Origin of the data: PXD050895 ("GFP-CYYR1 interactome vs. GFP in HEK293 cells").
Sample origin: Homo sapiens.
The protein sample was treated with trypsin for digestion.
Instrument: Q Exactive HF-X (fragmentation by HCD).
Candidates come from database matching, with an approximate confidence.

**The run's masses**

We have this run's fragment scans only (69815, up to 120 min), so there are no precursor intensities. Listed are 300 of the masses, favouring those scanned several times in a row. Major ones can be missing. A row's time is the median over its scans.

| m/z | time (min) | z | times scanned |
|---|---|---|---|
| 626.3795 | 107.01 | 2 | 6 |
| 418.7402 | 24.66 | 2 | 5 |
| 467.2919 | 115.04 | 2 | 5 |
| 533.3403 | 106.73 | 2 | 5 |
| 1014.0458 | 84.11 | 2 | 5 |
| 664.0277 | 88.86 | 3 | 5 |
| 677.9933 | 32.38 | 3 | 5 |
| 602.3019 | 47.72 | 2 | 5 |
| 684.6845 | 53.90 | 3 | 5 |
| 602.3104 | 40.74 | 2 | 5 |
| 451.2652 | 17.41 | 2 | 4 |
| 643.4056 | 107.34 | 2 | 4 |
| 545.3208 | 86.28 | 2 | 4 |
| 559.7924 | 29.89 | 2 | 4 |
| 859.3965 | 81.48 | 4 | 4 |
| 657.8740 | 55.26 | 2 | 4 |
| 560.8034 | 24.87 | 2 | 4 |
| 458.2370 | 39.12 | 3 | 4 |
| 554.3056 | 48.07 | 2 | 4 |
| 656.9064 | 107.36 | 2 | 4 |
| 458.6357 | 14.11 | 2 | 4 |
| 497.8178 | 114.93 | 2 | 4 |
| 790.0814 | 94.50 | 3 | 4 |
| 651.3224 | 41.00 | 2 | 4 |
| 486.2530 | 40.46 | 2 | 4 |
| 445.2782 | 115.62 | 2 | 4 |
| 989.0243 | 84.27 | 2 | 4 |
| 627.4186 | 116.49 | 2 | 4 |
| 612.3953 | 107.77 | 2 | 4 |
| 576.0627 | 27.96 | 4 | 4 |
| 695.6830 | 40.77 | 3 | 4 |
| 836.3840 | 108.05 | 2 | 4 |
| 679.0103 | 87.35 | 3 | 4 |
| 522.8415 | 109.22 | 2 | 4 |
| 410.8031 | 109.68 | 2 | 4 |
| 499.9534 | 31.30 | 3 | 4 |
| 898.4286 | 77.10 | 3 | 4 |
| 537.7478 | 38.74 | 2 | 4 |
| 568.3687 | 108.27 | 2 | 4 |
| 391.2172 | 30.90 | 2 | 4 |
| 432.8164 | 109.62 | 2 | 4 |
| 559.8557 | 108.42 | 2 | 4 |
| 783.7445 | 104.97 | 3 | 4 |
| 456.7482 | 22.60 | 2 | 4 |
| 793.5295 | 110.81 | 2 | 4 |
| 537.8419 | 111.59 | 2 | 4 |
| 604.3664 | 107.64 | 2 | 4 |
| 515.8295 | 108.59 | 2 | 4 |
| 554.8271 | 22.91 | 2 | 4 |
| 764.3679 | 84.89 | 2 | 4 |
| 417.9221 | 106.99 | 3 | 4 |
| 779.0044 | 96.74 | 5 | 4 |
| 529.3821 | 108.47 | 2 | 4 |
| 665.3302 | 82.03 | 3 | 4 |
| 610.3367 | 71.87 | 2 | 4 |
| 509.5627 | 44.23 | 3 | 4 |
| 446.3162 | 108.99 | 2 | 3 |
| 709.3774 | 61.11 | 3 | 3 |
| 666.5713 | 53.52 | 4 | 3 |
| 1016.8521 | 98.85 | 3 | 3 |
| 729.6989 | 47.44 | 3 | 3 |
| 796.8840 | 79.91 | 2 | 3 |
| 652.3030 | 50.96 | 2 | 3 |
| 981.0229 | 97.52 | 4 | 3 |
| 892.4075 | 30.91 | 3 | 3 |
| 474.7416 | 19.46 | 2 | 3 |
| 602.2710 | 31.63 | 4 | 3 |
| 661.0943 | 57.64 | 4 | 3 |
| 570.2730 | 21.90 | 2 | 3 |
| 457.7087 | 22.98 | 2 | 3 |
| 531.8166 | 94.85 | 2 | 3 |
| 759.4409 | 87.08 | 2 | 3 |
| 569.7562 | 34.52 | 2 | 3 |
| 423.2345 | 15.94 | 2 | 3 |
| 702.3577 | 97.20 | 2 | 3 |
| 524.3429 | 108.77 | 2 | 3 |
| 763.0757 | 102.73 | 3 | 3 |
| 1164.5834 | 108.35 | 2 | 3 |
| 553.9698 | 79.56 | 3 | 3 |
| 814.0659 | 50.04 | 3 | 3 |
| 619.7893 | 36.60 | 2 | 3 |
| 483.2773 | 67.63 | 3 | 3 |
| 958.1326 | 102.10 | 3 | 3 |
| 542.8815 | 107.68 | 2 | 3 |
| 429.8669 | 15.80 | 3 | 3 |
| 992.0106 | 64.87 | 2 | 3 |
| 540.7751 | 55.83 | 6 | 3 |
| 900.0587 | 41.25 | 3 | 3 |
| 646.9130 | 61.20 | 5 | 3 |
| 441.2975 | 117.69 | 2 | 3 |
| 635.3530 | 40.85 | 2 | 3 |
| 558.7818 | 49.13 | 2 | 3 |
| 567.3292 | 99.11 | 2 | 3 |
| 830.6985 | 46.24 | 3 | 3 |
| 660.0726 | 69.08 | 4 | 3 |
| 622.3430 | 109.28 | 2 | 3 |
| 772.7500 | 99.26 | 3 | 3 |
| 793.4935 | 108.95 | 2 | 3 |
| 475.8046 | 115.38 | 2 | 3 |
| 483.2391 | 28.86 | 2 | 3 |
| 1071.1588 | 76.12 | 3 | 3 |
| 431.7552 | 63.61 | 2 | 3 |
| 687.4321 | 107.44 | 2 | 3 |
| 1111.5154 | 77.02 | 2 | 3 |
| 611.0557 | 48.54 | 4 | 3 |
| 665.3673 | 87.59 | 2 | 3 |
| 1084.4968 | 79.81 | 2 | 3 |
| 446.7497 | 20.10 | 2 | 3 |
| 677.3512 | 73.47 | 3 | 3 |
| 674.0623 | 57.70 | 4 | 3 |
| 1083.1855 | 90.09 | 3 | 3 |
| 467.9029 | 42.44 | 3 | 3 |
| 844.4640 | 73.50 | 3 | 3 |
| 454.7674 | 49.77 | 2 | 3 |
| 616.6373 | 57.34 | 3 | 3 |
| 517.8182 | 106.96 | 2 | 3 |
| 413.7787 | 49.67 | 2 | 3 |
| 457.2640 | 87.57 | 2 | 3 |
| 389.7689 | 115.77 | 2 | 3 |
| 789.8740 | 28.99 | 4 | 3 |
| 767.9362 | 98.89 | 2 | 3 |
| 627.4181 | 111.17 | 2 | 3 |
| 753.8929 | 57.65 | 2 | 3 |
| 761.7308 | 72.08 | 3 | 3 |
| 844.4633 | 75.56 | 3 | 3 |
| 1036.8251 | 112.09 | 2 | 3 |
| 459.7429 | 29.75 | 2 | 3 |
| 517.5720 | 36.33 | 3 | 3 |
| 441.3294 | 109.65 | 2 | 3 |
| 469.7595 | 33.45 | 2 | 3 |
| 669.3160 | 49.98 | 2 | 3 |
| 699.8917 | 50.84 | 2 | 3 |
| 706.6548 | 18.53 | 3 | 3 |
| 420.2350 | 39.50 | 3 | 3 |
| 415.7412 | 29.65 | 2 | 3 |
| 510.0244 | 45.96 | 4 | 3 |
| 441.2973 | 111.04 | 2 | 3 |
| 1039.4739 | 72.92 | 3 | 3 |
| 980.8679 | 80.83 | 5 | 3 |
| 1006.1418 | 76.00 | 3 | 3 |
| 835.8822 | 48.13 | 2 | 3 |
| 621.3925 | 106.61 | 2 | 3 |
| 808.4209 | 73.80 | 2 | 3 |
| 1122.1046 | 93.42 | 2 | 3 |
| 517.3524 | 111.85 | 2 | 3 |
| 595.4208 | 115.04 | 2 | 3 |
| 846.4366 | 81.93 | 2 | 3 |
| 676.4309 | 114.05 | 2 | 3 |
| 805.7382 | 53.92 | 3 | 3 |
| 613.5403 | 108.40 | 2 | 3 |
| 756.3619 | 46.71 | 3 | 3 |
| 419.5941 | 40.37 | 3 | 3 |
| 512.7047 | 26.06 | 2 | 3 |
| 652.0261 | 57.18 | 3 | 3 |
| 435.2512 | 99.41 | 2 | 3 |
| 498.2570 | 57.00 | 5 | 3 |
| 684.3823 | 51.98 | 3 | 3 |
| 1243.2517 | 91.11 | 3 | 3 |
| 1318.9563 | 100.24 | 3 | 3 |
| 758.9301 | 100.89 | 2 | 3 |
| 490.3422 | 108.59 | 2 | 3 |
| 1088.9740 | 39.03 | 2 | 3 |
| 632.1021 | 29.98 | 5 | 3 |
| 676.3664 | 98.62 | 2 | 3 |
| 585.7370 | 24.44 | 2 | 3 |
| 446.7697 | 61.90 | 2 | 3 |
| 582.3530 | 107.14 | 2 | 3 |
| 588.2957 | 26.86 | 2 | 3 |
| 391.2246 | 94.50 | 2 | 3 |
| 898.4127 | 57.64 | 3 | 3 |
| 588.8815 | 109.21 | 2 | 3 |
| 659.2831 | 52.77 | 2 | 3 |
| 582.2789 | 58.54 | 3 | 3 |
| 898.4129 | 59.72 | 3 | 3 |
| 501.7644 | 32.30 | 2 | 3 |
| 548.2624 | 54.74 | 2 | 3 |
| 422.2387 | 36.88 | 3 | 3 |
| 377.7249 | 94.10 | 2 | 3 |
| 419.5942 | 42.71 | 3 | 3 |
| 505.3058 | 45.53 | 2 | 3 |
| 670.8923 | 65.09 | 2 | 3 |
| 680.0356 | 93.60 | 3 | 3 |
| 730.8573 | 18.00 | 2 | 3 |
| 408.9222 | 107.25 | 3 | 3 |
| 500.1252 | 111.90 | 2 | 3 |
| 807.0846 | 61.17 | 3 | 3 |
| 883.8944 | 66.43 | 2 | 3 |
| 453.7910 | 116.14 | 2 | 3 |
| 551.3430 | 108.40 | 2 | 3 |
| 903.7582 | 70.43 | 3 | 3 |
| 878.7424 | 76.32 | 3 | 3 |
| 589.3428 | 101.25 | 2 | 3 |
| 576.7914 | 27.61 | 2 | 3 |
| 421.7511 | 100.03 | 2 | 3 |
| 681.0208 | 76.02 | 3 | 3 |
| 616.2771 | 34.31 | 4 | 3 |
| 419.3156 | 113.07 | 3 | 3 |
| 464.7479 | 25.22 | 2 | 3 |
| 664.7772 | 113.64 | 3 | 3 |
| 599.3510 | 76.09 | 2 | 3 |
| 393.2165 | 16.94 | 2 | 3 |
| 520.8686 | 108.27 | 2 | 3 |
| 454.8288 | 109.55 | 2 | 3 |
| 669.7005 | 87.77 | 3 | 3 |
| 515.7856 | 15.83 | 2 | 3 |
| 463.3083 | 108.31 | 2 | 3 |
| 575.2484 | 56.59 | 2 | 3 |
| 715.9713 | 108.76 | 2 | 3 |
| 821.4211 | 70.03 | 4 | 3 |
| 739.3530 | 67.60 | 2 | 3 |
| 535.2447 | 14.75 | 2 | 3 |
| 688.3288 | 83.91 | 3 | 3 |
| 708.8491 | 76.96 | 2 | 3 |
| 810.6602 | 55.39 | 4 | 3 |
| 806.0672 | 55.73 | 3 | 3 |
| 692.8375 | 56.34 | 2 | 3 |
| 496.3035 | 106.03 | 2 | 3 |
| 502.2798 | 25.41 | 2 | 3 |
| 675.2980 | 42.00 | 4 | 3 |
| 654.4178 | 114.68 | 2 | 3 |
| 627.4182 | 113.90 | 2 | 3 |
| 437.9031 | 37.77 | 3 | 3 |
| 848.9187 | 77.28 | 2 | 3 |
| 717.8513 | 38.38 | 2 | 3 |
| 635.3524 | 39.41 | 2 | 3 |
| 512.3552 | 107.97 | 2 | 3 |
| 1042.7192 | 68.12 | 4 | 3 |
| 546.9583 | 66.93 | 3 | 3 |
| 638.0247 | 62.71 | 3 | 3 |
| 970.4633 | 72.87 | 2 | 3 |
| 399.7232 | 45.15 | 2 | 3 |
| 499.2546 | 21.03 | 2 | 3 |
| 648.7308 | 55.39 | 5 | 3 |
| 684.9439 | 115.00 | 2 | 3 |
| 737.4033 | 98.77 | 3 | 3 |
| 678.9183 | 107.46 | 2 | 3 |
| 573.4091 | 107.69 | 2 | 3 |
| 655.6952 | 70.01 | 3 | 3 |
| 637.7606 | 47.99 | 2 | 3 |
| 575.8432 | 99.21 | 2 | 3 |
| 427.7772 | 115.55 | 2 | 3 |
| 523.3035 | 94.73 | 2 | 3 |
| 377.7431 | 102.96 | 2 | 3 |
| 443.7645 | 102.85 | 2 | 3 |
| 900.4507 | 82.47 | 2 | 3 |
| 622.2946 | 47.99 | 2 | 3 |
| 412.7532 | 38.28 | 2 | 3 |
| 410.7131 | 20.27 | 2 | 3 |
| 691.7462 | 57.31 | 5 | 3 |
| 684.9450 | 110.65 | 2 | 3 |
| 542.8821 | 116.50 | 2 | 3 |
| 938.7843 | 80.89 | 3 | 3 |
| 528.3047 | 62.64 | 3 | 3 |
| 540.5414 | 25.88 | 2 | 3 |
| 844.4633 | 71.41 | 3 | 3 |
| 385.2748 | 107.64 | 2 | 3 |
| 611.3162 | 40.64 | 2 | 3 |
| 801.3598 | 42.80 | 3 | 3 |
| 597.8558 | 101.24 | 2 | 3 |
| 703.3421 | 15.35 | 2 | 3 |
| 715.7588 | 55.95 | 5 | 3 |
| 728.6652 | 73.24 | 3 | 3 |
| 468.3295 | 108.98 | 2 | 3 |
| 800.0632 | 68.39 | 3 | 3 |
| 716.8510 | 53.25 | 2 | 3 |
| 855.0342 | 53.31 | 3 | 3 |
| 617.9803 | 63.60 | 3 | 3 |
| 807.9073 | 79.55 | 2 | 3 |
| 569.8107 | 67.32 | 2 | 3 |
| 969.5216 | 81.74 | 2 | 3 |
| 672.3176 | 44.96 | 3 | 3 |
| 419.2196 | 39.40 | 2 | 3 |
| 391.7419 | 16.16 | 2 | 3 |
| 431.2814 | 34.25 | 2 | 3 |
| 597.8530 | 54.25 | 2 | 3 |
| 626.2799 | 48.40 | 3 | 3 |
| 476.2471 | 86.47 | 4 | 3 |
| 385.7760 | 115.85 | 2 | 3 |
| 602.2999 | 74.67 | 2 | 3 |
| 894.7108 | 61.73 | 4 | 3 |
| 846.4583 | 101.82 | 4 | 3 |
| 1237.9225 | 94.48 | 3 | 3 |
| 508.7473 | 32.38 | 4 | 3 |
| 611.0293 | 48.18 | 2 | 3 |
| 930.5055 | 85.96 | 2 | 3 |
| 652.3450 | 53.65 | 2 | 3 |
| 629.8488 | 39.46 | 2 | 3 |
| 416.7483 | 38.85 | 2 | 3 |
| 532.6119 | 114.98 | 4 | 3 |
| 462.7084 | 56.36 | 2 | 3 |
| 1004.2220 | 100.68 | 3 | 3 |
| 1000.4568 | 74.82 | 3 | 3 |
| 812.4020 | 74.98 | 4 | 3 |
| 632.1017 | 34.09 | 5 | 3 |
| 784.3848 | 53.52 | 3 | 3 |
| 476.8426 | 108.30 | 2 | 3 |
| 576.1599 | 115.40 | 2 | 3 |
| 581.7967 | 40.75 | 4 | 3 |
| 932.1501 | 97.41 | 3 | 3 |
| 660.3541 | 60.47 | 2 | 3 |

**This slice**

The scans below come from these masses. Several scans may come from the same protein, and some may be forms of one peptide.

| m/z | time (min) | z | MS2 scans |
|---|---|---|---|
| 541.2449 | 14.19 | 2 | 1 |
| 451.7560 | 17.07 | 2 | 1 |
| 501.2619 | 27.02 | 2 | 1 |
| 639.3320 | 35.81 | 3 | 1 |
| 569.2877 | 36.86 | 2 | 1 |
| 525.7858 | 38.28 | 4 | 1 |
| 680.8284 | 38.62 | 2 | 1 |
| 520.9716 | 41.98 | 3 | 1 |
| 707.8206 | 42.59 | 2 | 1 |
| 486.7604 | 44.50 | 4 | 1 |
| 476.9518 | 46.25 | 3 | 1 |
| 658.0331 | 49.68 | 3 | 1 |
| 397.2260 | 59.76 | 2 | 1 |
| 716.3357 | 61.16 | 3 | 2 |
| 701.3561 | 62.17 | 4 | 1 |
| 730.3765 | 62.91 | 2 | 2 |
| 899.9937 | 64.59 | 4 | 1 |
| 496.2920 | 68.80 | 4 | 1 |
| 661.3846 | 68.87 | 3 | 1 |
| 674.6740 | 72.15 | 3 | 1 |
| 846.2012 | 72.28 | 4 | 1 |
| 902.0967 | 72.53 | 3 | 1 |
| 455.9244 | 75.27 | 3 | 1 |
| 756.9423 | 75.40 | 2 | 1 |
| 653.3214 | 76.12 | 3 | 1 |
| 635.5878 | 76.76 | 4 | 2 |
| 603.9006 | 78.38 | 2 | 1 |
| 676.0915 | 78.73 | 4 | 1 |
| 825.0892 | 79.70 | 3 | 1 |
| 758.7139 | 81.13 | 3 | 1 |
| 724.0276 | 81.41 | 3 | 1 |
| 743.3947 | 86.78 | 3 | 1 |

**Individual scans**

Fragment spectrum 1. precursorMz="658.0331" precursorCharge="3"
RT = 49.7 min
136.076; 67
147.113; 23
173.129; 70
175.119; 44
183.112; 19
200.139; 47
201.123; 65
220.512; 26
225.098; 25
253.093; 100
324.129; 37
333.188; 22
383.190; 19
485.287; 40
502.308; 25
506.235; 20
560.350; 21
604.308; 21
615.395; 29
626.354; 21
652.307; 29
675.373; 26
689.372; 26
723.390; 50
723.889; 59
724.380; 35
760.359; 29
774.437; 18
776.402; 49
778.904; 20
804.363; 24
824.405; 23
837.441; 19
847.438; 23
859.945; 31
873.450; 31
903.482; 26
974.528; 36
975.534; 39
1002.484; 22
Peak assignments:
147.113,y_1+
502.308,y_4+
615.395,y_5+
723.390,y_12++
837.441,y_14++
200.139,b_2+
485.287,y_4-NH3+
778.904,y_13-H2O++
183.112,b_2-NH3+
136.076,Y immonium
723.889,y_12++ isotope
Hits:
1. AKVVEPLDYENVIAQRK - 90%
Further peaks fit a co-eluting peptide: DHASIQMNVAEVDKVTGR [z=3] - y_1+ 175.119, b_2+ 253.093, b_3+ 324.129, y_3+ 333.188, y_5+ 560.350, b_6+ 652.307, y_6+ 675.373, y_8+ 903.482, y_9+ 974.528

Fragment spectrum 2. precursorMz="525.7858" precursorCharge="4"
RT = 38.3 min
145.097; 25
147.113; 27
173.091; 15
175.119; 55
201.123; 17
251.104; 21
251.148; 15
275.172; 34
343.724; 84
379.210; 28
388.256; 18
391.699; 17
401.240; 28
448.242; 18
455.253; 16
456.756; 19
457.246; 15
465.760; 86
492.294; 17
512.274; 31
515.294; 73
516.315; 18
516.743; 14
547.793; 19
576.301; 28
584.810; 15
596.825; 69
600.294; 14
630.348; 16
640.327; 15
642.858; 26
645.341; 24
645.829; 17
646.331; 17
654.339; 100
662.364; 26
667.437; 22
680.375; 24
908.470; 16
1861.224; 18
Peak assignments:
175.119,y_1+
343.724,y_6++
401.240,y_7++
465.760,y_8++
515.294,y_9++
596.825,y_10++
654.339,y_11++
379.210,b_3+
492.294,b_4+
680.375,b_6+
456.756,y_8-H2O++
457.246,y_8-NH3++
645.341,y_11-H2O++
645.829,y_11-NH3++
662.364,b_6-H2O+
201.123,internal-LS
251.148,internal-HL
646.331,y_11-NH3++ isotope
Hits:
1. IQHLSTIDYVEDGKGIRR - 99%

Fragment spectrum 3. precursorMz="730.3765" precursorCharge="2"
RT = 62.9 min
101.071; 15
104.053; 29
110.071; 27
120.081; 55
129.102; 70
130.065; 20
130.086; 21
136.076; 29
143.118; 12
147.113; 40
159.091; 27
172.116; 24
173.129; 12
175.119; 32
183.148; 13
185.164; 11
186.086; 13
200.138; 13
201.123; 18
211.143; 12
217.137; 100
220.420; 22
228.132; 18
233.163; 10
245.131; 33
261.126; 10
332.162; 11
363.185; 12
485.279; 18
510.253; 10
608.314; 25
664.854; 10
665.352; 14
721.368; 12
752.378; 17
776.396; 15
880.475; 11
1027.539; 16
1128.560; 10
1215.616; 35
Peak assignments:
147.113,y_1+
363.185,y_3+
510.253,y_4+
752.378,y_6+
880.475,y_7+
1027.539,y_8+
1215.616,y_10+
608.314,y_10++
664.854,y_11++
245.131,b_2+
332.162,b_3+
129.102,y_1-H2O+
130.086,y_1-NH3+
217.137,a_2+
721.368,parent-H2O++
173.129,internal-LS-CO
201.123,internal-LS
104.053,M immonium
120.081,F immonium
665.352,y_11++ isotope
Hits:
1. MLSTFKELFSEK - 99%

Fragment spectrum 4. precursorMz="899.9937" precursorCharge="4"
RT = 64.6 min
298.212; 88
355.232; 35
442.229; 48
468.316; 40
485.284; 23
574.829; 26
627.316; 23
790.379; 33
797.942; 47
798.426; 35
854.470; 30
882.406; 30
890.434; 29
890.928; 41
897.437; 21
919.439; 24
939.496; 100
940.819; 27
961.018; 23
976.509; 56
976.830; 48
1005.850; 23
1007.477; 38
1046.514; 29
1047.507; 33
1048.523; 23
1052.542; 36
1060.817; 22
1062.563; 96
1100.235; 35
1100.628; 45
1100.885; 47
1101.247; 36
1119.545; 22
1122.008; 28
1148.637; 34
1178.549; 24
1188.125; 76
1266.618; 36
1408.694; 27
Peak assignments:
627.316,y_6+
1148.637,y_11+
574.829,y_11++
797.942,y_15++
854.470,y_16++
1052.542,y_20++
1188.125,y_23++
939.496,y_27+++
1005.850,y_29+++
1062.563,y_31+++
1100.235,y_32+++
298.212,b_3+
468.316,b_5+
355.232,internal-ALLG
442.229,internal-PSEK
Hits:
1. LALLGLAQPSEKPSSPSPDLPFTTPAPKKPGNPSR with an M+1 precursor - 90%

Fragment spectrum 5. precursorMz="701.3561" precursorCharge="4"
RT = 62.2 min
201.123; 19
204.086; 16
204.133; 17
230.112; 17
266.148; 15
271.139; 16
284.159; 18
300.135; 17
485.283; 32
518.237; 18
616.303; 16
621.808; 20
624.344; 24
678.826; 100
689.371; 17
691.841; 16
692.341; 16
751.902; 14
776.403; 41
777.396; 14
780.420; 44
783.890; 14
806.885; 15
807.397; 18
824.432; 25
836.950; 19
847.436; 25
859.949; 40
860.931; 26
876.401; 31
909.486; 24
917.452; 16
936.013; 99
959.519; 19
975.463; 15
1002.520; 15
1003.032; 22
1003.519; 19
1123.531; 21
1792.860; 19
Peak assignments:
204.133,y_2+
1123.531,y_11+
621.808,b_12++
678.826,b_13++
783.890,b_15++
266.148,y_5-H2O++
847.436,y_8-NH3+
284.159,b_3-NH3+
Hits:
1. ATKDPSRVGDSQNPLLSDGDLSTMIGK - 60%
2. none of these - 40%

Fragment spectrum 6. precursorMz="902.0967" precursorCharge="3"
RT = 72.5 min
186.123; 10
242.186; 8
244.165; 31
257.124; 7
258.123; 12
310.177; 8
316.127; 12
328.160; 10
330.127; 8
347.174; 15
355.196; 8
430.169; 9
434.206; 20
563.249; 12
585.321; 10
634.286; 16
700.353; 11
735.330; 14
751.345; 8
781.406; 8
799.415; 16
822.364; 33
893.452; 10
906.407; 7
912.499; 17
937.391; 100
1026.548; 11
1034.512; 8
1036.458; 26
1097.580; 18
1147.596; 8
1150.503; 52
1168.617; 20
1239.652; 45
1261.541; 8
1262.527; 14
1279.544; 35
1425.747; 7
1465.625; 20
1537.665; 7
Peak assignments:
244.165,y_2+
347.174,y_3+
434.206,y_4+
563.249,y_5+
634.286,y_6+
735.330,y_7+
822.364,y_8+
937.391,y_9+
1036.458,y_10+
1150.503,y_11+
1279.544,y_12+
1465.625,y_13+
242.186,b_2+
585.321,b_5+
700.353,b_6+
799.415,b_7+
912.499,b_8+
1026.548,b_10+
1097.580,b_11+
1168.617,b_12+
1239.652,b_13+
1425.747,b_14+
1261.541,y_12-H2O+
1262.527,y_12-NH3+
781.406,b_7-H2O+
257.124,internal-GGAA
258.123,internal-AW
316.127,internal-WE
330.127,internal-VDD
430.169,internal-WEN
Hits:
1. LKEVDDVLGGAAAWENVDSTAESCPK - 99%

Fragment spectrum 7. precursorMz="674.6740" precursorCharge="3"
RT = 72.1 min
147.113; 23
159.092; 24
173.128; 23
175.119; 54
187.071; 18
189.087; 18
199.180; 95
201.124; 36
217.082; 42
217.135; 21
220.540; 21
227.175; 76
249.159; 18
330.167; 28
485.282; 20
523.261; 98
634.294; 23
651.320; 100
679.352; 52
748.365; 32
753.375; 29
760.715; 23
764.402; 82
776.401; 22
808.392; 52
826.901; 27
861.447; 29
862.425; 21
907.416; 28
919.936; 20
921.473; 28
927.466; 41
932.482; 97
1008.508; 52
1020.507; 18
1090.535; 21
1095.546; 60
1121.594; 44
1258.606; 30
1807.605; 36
Peak assignments:
175.119,y_1+
523.261,y_5+
651.320,y_6+
764.402,y_7+
927.466,y_8+
1090.535,y_9+
748.365,b_6+
861.447,b_7+
932.482,b_8+
1095.546,b_9+
1258.606,b_10+
634.294,y_6-NH3+
187.071,internal-EG
Hits:
1. LREEGYLAYYLQGGFSR - 99%
Further peaks fit a co-eluting peptide: LILSLEGGYNLR [z=2] - b_2+ 227.175, y_6+ 679.352, y_7+ 808.392, y_8+ 921.473, y_9+ 1008.508, y_10+ 1121.594

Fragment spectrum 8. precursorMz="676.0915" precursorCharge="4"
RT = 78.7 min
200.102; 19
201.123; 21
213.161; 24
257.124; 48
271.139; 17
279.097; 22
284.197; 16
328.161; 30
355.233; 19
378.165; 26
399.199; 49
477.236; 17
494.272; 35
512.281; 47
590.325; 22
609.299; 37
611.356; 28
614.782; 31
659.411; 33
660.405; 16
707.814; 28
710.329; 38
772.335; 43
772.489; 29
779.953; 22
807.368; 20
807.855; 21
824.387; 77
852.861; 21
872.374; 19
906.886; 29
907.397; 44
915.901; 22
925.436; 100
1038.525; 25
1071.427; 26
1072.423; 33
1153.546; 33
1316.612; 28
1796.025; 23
Peak assignments:
659.411,y_6+
772.489,y_7+
614.782,b_11++
707.814,b_12++
772.335,b_13++
807.855,b_14++
872.374,b_15++
915.901,b_16++
906.886,b_16-H2O++
907.397,b_16-NH3++
355.233,internal-LLQ
Hits:
1. RRGEAEAEAEEWEAESVLGTLLQK - 90%

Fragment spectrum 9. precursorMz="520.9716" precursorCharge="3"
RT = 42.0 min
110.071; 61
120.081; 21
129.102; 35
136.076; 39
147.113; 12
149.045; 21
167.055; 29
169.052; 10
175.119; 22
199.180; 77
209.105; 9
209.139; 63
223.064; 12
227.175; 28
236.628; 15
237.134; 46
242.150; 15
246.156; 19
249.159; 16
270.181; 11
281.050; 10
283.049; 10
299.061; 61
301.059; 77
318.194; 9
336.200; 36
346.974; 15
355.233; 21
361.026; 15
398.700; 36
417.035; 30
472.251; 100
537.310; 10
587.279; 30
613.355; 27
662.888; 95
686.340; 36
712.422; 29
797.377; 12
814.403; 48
Peak assignments:
175.119,y_1+
613.355,y_12++
662.888,y_13++
712.422,y_14++
237.134,b_2+
336.200,b_3+
318.194,b_3-H2O+
209.139,a_2+
270.181,internal-VVA
110.071,H immonium
Hits:
1. HVVAVVLGDVGRSPR - 90%
Further peaks fit a co-eluting peptide: LLQVDPEAR [z=2] - b_2+ 227.175, y_2+ 246.156, b_3+ 355.233, y_4+ 472.251, y_5+ 587.279, y_7+ 814.403

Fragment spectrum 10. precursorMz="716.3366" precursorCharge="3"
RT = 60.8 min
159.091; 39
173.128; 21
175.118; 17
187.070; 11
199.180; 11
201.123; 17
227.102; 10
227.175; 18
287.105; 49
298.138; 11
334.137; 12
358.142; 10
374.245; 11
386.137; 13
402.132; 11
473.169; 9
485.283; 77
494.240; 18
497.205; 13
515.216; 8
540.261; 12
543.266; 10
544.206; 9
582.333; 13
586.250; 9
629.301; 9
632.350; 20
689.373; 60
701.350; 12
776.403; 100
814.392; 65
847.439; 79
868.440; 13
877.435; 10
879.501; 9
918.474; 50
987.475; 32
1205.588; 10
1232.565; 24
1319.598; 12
Peak assignments:
175.118,y_1+
540.261,y_4+
868.440,y_7+
701.350,y_12++
814.392,y_14++
187.070,b_2+
334.137,b_3+
159.091,W immonium
Hits:
1. EGFWPEAFSEVAEKHNNR - 90%
Further peaks fit a co-eluting peptide: HTFSGVASVESSSGEAFHVGKTPIVGQPSIPGGPVR [z=5] - y_5+ 485.283, y_6+ 582.333, b_6+ 629.301, y_9+ 879.501

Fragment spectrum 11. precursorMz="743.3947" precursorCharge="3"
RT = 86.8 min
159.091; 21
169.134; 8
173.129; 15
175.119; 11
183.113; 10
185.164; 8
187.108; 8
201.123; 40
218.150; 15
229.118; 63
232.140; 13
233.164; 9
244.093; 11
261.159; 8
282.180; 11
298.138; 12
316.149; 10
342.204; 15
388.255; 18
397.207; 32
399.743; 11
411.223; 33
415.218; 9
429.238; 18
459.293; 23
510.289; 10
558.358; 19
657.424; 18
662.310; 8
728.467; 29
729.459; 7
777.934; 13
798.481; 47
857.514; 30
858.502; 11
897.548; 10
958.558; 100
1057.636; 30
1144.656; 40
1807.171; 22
Peak assignments:
175.119,y_1+
232.140,y_2+
798.481,y_7+
399.743,y_7++
897.548,y_8+
777.934,y_14++
244.093,b_2+
159.091,W immonium
Hits:
1. QDTVETPVGFAWVPLLKDGR - 90%
Further peaks fit a co-eluting peptide: LDLSVTEAVVAGIAK [z=2] - y_2+ 218.150, b_2+ 229.118, b_3+ 342.204, y_4+ 388.255, y_5+ 459.293, y_6+ 558.358, y_7+ 657.424, y_8+ 728.467, y_10+ 958.558, y_12+ 1144.656

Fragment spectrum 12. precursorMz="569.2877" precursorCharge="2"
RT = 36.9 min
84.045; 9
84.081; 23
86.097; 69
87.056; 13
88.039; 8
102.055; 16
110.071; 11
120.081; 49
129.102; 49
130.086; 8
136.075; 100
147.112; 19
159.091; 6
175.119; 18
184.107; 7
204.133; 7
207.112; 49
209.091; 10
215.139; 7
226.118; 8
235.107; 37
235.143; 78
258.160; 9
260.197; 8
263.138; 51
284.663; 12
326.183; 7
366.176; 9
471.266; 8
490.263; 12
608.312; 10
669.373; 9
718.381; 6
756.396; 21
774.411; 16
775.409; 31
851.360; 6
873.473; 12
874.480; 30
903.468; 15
Peak assignments:
175.119,y_1+
471.266,y_4+
284.663,y_5++
669.373,y_6+
756.396,y_7+
903.468,y_8+
235.107,b_2+
326.183,y_6-H2O++
207.112,a_2+
84.045,Q-NH3 immonium
120.081,F immonium
136.075,Y immonium
Hits:
1. AYFSTPPAQR - 99%

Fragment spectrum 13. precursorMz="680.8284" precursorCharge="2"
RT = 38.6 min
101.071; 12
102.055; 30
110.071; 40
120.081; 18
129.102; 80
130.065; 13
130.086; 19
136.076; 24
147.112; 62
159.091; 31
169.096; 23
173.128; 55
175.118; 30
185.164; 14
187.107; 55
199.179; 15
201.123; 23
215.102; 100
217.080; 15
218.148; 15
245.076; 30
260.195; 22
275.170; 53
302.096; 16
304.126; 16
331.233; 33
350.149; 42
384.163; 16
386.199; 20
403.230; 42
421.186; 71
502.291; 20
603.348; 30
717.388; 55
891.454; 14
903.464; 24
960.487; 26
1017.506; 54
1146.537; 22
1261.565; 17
Peak assignments:
147.112,y_1+
218.148,y_2+
275.170,y_3+
403.230,y_4+
502.291,y_5+
603.348,y_6+
717.388,y_7+
903.464,y_8+
960.487,y_9+
1017.506,y_10+
1146.537,y_11+
1261.565,y_12+
215.102,b_2+
129.102,y_1-H2O+
130.086,y_1-NH3+
201.123,y_2-NH3+
386.199,y_4-NH3+
187.107,a_2+
217.080,internal-DE-CO
245.076,internal-DE
302.096,internal-DEG
101.071,Q immonium
102.055,E immonium
159.091,W immonium
Hits:
1. VDEGGWNTVQGAK - 99%

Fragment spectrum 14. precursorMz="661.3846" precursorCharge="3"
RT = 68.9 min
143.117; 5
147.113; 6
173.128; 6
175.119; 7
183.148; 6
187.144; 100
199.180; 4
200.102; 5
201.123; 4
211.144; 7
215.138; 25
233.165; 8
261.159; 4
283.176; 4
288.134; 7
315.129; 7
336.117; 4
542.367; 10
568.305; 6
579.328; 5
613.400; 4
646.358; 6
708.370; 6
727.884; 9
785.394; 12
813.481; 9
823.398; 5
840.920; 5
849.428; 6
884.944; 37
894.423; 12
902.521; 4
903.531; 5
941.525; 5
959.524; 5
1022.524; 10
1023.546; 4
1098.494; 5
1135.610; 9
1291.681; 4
Peak assignments:
147.113,y_1+
542.367,y_5+
613.400,y_6+
813.481,y_8+
261.159,b_2+
959.524,b_8+
941.525,b_8-H2O+
233.165,a_2+
Hits:
1. LFLFHTSLPIAEAPGKLK - 90%
Further peaks fit a co-eluting peptide: TIAQDYGVLKADEGISFR [z=3] - y_1+ 175.119, b_2+ 215.138, y_5+ 579.328, y_6+ 708.370, y_7+ 823.398, y_8+ 894.423, y_9+ 1022.524, y_10+ 1135.610

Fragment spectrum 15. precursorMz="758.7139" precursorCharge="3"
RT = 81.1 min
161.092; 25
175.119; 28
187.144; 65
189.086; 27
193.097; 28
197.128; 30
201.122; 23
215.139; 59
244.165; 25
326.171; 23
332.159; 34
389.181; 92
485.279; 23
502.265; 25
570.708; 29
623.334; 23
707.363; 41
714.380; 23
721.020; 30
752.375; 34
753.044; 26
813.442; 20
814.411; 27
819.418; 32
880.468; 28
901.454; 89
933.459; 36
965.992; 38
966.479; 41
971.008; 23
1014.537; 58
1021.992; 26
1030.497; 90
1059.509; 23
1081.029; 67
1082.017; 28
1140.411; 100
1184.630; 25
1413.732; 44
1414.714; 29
Against scan 3, this peptide measures about 814.38 Da heavier. The peaks in common include that scan's y_6+ and y_7+. Shifted by that mass: scan 3's b_2+ to 1059.509 (b_9+ here).
Peak assignments:
623.334,y_5+
752.375,y_6+
880.468,y_7+
901.454,y_15++
965.992,y_16++
1030.497,y_17++
1081.029,y_18++
721.020,y_18+++
215.139,b_2+
1059.509,b_9+
1021.992,y_17-NH3++
197.128,b_2-H2O+
326.171,b_3-H2O+
187.144,a_2+
753.044,parent-NH3+++
161.092,internal-ST-CO
189.086,internal-ST
201.122,internal-LS
332.159,internal-MLS
Hits:
1. LTEEGERMLSTFKELFSEK - 90%

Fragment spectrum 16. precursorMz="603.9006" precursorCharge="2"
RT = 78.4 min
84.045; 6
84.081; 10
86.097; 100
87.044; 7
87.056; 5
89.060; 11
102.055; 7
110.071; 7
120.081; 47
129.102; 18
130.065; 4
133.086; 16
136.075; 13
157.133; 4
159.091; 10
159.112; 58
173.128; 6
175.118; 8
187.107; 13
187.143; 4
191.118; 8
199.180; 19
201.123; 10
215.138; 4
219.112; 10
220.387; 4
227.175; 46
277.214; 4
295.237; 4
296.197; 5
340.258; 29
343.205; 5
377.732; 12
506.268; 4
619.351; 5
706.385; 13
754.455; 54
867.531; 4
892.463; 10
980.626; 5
Peak assignments:
175.118,y_1+
754.455,y_7+
377.732,y_7++
867.531,y_8+
980.626,y_9+
227.175,b_2+
340.258,b_3+
199.180,a_2+
84.045,Q-NH3 immonium
86.097,L/I immonium
Hits:
1. LLLIPQGAILR - 90%
Further peaks fit a co-eluting peptide: ISLWSLYPRA [z=2] - b_2+ 201.123, y_3+ 343.205, y_4+ 506.268, y_5+ 619.351, y_6+ 706.385, y_7+ 892.463

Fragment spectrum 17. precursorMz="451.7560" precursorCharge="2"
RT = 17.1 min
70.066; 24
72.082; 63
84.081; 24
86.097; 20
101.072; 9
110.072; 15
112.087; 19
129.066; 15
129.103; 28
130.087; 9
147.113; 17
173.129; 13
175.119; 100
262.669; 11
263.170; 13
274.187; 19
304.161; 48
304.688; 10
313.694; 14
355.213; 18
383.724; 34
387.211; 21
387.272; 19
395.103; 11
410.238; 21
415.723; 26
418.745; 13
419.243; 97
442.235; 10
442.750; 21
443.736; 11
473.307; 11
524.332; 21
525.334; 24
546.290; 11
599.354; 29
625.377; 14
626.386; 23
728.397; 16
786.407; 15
Peak assignments:
175.119,y_1+
304.161,y_2+
546.290,y_4+
599.354,b_5+
728.397,b_6+
786.407,y_6-NH3+
173.129,a_2+
442.750,parent-H2O++
72.082,V immonium
86.097,L/I immonium
112.087,R-NH3 immonium
Hits:
1. VTRIEER - 50%
2. SLRLEER - 5%
3. none of these - 45%
More than one peptide fits the precursor and some of the fragments.

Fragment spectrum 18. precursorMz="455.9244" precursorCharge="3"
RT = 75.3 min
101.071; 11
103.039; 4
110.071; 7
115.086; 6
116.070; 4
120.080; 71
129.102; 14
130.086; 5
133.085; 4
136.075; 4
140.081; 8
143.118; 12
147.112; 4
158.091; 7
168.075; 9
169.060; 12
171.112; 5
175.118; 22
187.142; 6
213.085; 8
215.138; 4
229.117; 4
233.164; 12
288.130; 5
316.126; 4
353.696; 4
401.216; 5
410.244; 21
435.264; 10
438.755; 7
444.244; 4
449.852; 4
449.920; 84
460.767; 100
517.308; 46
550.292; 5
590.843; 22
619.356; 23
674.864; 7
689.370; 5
Peak assignments:
175.118,y_1+
550.292,y_4+
410.244,y_6++
460.767,y_7++
517.308,y_8++
590.843,y_9++
619.356,y_10++
689.370,y_5-NH3+
168.075,b_2-H2O+
169.060,b_2-NH3+
316.126,b_3-NH3+
101.071,a_1+
158.091,a_2+
449.920,parent-H2O+++
187.142,internal-IT-CO
215.138,internal-IT
229.117,internal-DL
120.080,F immonium
Hits:
1. QGFITLRDLFR - 99%

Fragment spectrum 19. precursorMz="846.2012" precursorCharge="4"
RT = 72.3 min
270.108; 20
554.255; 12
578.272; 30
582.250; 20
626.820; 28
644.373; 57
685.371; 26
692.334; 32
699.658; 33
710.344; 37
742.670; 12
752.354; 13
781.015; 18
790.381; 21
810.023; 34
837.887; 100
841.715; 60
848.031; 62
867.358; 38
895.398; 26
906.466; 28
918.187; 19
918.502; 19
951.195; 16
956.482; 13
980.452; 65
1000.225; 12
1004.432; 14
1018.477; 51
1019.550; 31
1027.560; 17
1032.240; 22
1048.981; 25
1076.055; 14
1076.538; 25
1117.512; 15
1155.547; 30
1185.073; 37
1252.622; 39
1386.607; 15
Peak assignments:
1027.560,y_19++
685.371,y_19+++
1032.240,y_29+++
918.502,b_18++
270.108,b_3-H2O+
841.715,parent-H2O++++
Hits:
1. GTEPFVTGVRGQVPPLVTTNFLVKDQGNASPR - 60%
2. none of these - 40%

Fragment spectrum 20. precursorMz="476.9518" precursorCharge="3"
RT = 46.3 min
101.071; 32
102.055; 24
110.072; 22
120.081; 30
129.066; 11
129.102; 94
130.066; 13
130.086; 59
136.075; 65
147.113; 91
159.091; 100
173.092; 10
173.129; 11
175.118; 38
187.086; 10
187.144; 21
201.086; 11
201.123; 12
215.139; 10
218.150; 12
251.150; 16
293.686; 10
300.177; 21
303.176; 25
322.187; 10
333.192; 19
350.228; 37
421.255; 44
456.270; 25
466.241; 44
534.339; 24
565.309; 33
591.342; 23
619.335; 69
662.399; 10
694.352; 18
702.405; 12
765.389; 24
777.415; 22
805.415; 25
Peak assignments:
147.113,y_1+
218.150,y_2+
702.405,y_6+
129.102,y_1-H2O+
130.086,y_1-NH3+
201.123,y_2-NH3+
456.270,y_8-NH3++
662.399,y_11-H2O++
102.055,E immonium
Hits:
1. SRKELIEELIAK - 90%

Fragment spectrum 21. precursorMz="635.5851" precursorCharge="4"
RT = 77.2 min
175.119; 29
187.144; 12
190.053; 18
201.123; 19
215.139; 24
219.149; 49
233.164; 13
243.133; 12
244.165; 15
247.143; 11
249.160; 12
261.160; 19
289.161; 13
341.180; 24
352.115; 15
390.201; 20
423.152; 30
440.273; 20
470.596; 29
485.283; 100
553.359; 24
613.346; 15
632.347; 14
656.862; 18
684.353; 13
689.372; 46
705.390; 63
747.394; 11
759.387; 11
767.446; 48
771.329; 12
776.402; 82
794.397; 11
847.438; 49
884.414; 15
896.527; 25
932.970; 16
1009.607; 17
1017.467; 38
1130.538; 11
Peak assignments:
175.119,y_1+
440.273,y_3+
553.359,y_4+
896.527,y_7+
1009.607,y_8+
613.346,y_10++
656.862,y_11++
705.390,y_12++
470.596,y_12+++
684.353,y_17+++
247.143,b_2+
1017.467,b_8+
1130.538,b_9+
219.149,a_2+
Hits:
1. FVELHFDELPSSELETILHKR - 99%

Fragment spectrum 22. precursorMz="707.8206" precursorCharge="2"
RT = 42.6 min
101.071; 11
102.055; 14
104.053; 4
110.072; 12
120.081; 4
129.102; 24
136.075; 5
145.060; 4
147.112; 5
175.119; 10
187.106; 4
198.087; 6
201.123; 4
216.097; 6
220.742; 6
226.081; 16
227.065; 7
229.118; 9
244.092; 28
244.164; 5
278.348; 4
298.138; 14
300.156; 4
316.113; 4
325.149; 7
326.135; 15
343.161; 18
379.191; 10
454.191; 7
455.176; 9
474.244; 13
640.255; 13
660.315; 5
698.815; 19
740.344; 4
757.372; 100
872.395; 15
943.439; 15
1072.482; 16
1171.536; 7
Peak assignments:
175.119,y_1+
474.244,y_4+
660.315,y_5+
757.372,y_6+
379.191,y_6++
872.395,y_7+
943.439,y_8+
1072.482,y_9+
1171.536,y_10+
244.092,b_2+
343.161,b_3+
740.344,y_6-NH3+
226.081,b_2-H2O+
227.065,b_2-NH3+
325.149,b_3-H2O+
326.135,b_3-NH3+
454.191,b_4-H2O+
455.176,b_4-NH3+
640.255,b_6-H2O+
101.071,a_1+
216.097,a_2+
698.815,parent-H2O++
201.123,internal-VE-CO
229.118,internal-VE
300.156,internal-VEA
316.113,internal-EAD
102.055,E immonium
Hits:
1. QDVEADPWGNQR - 99%

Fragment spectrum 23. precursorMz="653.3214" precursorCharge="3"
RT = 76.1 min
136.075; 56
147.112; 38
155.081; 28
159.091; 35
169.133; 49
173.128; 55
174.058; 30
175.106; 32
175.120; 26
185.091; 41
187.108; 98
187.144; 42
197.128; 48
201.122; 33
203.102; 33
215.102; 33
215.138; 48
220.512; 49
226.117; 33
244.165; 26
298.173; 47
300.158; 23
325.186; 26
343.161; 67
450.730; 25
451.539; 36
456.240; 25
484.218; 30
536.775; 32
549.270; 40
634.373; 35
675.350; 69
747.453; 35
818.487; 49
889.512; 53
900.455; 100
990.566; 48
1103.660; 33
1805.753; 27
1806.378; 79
Peak assignments:
147.112,y_1+
244.165,y_2+
675.350,y_6+
900.455,y_9+
450.730,y_9++
174.058,b_1+
484.218,b_4+
226.117,internal-PGA
325.186,internal-PVQ
136.075,Y immonium
Hits:
1. [+42.0106]-MNPVYSPVQPGAPYGNPK - 90%

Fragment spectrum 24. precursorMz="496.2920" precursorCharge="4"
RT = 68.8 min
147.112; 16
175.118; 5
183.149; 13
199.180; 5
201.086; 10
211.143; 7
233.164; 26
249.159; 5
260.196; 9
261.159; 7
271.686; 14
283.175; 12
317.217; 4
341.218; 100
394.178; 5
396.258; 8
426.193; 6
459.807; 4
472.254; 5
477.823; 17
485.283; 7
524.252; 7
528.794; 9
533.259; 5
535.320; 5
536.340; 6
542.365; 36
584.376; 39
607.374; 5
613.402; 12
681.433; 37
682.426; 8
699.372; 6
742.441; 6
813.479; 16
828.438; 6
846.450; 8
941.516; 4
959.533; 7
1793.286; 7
Same neutral mass as scan 14, at another charge and at about the same time. Shared peaks include that scan's b_2+, b_8+, y_1+, y_5+, y_6+ and y_8+.
Peak assignments:
147.112,y_1+
260.196,y_2+
542.365,y_5+
271.686,y_5++
613.402,y_6+
742.441,y_7+
813.479,y_8+
261.159,b_2+
846.450,b_7+
959.533,b_8+
528.794,b_9++
828.438,b_7-H2O+
941.516,b_8-H2O+
233.164,a_2+
283.175,internal-PGK
396.258,internal-PGKL
Hits:
1. LFLFHTSLPIAEAPGKLK - 99%

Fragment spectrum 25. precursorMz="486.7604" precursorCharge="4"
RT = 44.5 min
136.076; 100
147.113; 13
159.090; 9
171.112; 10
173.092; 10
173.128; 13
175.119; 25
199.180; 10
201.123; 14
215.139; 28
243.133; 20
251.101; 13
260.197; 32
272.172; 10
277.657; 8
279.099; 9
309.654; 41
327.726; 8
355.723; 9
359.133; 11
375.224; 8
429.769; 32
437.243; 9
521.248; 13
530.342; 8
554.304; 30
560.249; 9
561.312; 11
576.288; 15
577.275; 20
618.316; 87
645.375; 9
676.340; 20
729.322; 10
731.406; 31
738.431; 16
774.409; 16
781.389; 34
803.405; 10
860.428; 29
Relative to scan 2, the neutral mass is about 156.10 Da lighter. Recurring here: that scan's y_1+. Moved by the same mass, divided by the ion's charge: scan 2's y_9++ to 437.243 (y_8++ here), y_11++ to 576.288 (y_10++ here).
Peak assignments:
175.119,y_1+
530.342,y_5+
774.409,y_7+
437.243,y_8++
576.288,y_10++
561.312,b_5-H2O+
136.076,Y immonium
Hits:
1. IQHLSTIDYVEDGKGIR - 90%

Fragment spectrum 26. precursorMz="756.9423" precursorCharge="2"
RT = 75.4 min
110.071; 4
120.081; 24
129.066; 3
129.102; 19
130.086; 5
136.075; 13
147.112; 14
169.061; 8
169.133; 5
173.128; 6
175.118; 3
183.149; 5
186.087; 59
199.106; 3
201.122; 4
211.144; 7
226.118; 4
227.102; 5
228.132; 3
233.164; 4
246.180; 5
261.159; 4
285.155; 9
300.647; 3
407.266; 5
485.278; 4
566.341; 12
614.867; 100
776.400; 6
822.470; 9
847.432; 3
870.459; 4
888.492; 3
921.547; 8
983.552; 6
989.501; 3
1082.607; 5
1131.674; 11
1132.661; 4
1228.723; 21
Peak assignments:
147.112,y_1+
246.180,y_2+
822.470,y_7+
1131.674,y_10+
566.341,y_10++
1228.723,y_11+
614.867,y_11++
186.087,b_2+
285.155,b_3+
129.102,y_1-H2O+
130.086,y_1-NH3+
169.061,b_2-NH3+
173.128,internal-VT-CO
183.149,internal-PL-CO
201.122,internal-VT
211.144,internal-PL
228.132,internal-QV
233.164,internal-FL-CO
261.159,internal-FL
407.266,internal-VPPL
120.081,F immonium
Hits:
1. GQVPPLVTTNFLVK - 99%

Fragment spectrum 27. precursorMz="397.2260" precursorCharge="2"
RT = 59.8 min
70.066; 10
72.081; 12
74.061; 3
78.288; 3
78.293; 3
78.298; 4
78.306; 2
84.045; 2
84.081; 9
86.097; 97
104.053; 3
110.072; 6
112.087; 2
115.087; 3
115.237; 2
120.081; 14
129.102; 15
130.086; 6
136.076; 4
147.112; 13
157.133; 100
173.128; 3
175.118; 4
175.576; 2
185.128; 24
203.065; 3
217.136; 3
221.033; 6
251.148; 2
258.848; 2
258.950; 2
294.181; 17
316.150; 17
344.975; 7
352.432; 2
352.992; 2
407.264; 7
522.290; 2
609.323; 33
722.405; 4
Peak assignments:
147.112,y_1+
294.181,y_2+
407.264,y_3+
522.290,y_4+
609.323,y_5+
722.405,y_6+
185.128,b_2+
129.102,y_1-H2O+
130.086,y_1-NH3+
157.133,a_2+
203.065,internal-SD
316.150,internal-LSD
84.081,K-NH3 immonium
86.097,L/I immonium
120.081,F immonium
Hits:
1. ALSDLFK - 99%

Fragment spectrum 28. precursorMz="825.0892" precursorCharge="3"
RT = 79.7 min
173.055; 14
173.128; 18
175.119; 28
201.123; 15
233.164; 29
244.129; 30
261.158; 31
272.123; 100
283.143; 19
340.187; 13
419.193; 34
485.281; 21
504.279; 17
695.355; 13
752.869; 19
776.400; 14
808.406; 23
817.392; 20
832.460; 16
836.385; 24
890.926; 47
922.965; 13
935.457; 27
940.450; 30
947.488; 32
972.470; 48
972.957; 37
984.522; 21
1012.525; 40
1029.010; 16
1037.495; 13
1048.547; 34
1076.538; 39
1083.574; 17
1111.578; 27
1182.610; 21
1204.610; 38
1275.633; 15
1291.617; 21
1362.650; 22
Peak assignments:
175.119,y_1+
832.460,y_7+
947.488,y_8+
1076.538,y_9+
1204.610,y_10+
1291.617,y_11+
1362.650,y_12+
1012.525,b_9+
1111.578,b_10+
1182.610,b_11+
984.522,a_9+
Hits:
1. RPLGDSLSWVASQEDTNCILLR - 90%

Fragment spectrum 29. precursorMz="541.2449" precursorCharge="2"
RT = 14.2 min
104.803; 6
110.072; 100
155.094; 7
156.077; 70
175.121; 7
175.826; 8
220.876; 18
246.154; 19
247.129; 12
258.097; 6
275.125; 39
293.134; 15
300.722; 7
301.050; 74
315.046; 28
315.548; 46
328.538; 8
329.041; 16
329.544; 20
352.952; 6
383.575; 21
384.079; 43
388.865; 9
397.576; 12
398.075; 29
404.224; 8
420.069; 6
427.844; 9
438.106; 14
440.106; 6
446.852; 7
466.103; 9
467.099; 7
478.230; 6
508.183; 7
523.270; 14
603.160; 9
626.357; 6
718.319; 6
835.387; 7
Peak assignments: none
Hits: none found

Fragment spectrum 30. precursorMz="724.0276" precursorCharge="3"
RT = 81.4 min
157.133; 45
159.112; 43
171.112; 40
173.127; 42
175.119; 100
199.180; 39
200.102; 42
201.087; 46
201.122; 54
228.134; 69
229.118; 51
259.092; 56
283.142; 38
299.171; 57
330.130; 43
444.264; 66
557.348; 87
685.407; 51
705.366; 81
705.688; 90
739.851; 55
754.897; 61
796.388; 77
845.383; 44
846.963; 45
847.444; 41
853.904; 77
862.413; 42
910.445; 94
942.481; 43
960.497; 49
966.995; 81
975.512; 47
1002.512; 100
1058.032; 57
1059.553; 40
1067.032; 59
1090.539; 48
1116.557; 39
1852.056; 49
Peak assignments:
705.366,y_12++
754.897,y_13++
846.963,y_15++
975.512,y_17-H2O++
Hits:
1. DSQM[+15.9949]ALVESLEYVRGEISK - 60%
2. none of these - 40%
Further peaks fit a co-eluting peptide: KMALIQMGSVEEAVQALIDLHNHDLGENHHLR [z=5] - y_1+ 175.119, b_4+ 444.264, b_5+ 557.348, b_6+ 685.407, b_9+ 960.497, y_9+ 1090.539

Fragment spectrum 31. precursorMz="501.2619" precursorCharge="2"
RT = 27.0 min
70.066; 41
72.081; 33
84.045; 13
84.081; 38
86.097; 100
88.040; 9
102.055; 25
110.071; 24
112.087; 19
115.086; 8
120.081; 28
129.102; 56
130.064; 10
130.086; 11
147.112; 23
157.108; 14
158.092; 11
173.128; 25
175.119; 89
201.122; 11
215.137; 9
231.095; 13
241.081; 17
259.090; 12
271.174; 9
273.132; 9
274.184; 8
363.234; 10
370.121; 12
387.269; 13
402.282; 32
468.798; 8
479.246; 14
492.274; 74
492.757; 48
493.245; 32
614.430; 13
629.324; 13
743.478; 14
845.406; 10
Peak assignments:
175.119,y_1+
845.406,y_7+
157.108,y_1-H2O+
158.092,y_1-NH3+
492.757,parent-NH3++
112.087,R-NH3 immonium
120.081,F immonium
Hits:
1. RTTSFFSR - 90%

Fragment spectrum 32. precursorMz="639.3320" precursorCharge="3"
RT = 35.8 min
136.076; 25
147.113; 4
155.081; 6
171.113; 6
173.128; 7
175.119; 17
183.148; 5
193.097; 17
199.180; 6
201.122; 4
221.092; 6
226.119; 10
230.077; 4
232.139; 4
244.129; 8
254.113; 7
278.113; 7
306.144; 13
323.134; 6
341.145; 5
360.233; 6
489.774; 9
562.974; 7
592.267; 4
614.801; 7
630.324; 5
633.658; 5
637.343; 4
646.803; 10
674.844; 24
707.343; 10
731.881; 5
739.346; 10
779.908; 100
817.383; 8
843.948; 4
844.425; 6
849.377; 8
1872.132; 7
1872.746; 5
Peak assignments:
175.119,y_1+
674.844,y_12++
779.908,y_14++
843.948,y_15++
562.974,y_15+++
230.077,b_2+
341.145,b_3-NH3+
633.658,parent-NH3+++
226.119,internal-ATA-H2O
244.129,internal-ATA
Hits:
1. NDKPLPSATARPNTFMR - 90%

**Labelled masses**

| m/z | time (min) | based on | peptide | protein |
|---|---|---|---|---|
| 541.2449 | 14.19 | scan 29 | unknown | - |
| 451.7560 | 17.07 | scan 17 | VTRIEER (uncertain) | - |
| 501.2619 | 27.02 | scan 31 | RTTSFFSR | FRMD8 |
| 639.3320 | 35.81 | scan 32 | NDKPLPSATARPNTFMR | EIF4G3 |
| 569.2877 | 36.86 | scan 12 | AYFSTPPAQR | MMACHC |
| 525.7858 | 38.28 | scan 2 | IQHLSTIDYVEDGKGIRR | FRMD8 |
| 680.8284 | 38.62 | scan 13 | VDEGGWNTVQGAK | EIF4G3 |
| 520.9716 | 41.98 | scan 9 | HVVAVVLGDVGRSPR | ALG1 |
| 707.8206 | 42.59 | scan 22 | QDVEADPWGNQR | MMACHC |
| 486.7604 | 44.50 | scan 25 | IQHLSTIDYVEDGKGIR | FRMD8 |
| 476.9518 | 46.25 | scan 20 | SRKELIEELIAK | NOP14 |
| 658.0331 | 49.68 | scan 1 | AKVVEPLDYENVIAQRK | DOCK11 |
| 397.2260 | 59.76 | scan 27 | ALSDLFK | MDN1 |
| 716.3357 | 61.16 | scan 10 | EGFWPEAFSEVAEKHNNR | EIF1AD |
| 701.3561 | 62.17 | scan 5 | ATKDPSRVGDSQNPLLSDGDLSTMIGK (uncertain) | GTF2B, if the peptide is right |
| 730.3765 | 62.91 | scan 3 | MLSTFKELFSEK | GEMIN5 |
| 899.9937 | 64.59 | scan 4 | LALLGLAQPSEKPSSPSPDLPFTTPAPKKPGNPSR with an M+1 precursor | MMACHC |
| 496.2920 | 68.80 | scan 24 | LFLFHTSLPIAEAPGKLK | SEC24C |
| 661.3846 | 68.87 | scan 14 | LFLFHTSLPIAEAPGKLK | SEC24C |
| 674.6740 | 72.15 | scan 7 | LREEGYLAYYLQGGFSR | DUSP9 |
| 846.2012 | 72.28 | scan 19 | GTEPFVTGVRGQVPPLVTTNFLVKDQGNASPR (uncertain) | SEC24C, if the peptide is right |
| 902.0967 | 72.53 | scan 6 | LKEVDDVLGGAAAWENVDSTAESCPK | POLR3K |
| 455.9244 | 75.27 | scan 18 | QGFITLRDLFR | MDN1 |
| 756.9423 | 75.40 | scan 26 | GQVPPLVTTNFLVK | SEC24C |
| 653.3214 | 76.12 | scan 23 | [+42.0106]-MNPVYSPVQPGAPYGNPK | FAM168A (or a close relative) |
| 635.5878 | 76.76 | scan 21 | FVELHFDELPSSELETILHKR | MDN1 |
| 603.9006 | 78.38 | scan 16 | LLLIPQGAILR | YEATS2 |
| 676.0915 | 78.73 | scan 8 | RRGEAEAEAEEWEAESVLGTLLQK | DUSP9 |
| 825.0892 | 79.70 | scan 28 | RPLGDSLSWVASQEDTNCILLR | MIS18A |
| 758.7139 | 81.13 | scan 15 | LTEEGERMLSTFKELFSEK | GEMIN5 |
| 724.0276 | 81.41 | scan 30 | DSQM[+15.9949]ALVESLEYVRGEISK (uncertain) | MDN1, if the peptide is right |
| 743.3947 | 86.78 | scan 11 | QDTVETPVGFAWVPLLKDGR | DOCK11 |

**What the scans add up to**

- Scans 1 and 11: 2 peptides of Dedicator of cytokinesis protein 11 (DOCK11, Q5JSL3). These scans cover residues 37-53 and 748-767 of its 2073 residues.
- Scans 2, 25 and 31: 3 peptides of FERM domain-containing protein 8 (FRMD8, Q9BZ67). These scans cover residues 414-431 and 436-443 of its 464 residues.
- Scans 3 and 15: 2 peptides of Gem-associated protein 5 (GEMIN5, Q8TEQ6). These scans cover residues 1345-1363 of its 1508 residues.
- Scans 4, 12 and 22: 3 peptides of Cyanocobalamin reductase / alkylcobalamin dealkylase (MMACHC, Q9Y4U1). These scans cover residues 133-144 and 221-265 of its 282 residues.
- Scans 7 and 8: 2 peptides of Dual specificity protein phosphatase 9 (DUSP9, Q99956). These scans cover residues 89-129 of its 384 residues.
- Scans 13 and 32: 2 peptides of Eukaryotic translation initiation factor 4 gamma 3 (EIF4G3, O43432). These scans cover residues 1030-1042 and 1137-1153 of its 1585 residues.
- Scans 14, 24 and 26: 2 peptides of Protein transport protein Sec24C (SEC24C, P53992). These scans cover residues 351-364 and 639-656 of its 1094 residues. Scan 19 may belong here too.
- Scans 18, 21 and 27: 3 peptides of Midasin (MDN1, Q9NU22). These scans cover residues 1215-1235, 1267-1277 and 4126-4132 of its 5596 residues. Scan 30 may belong here too.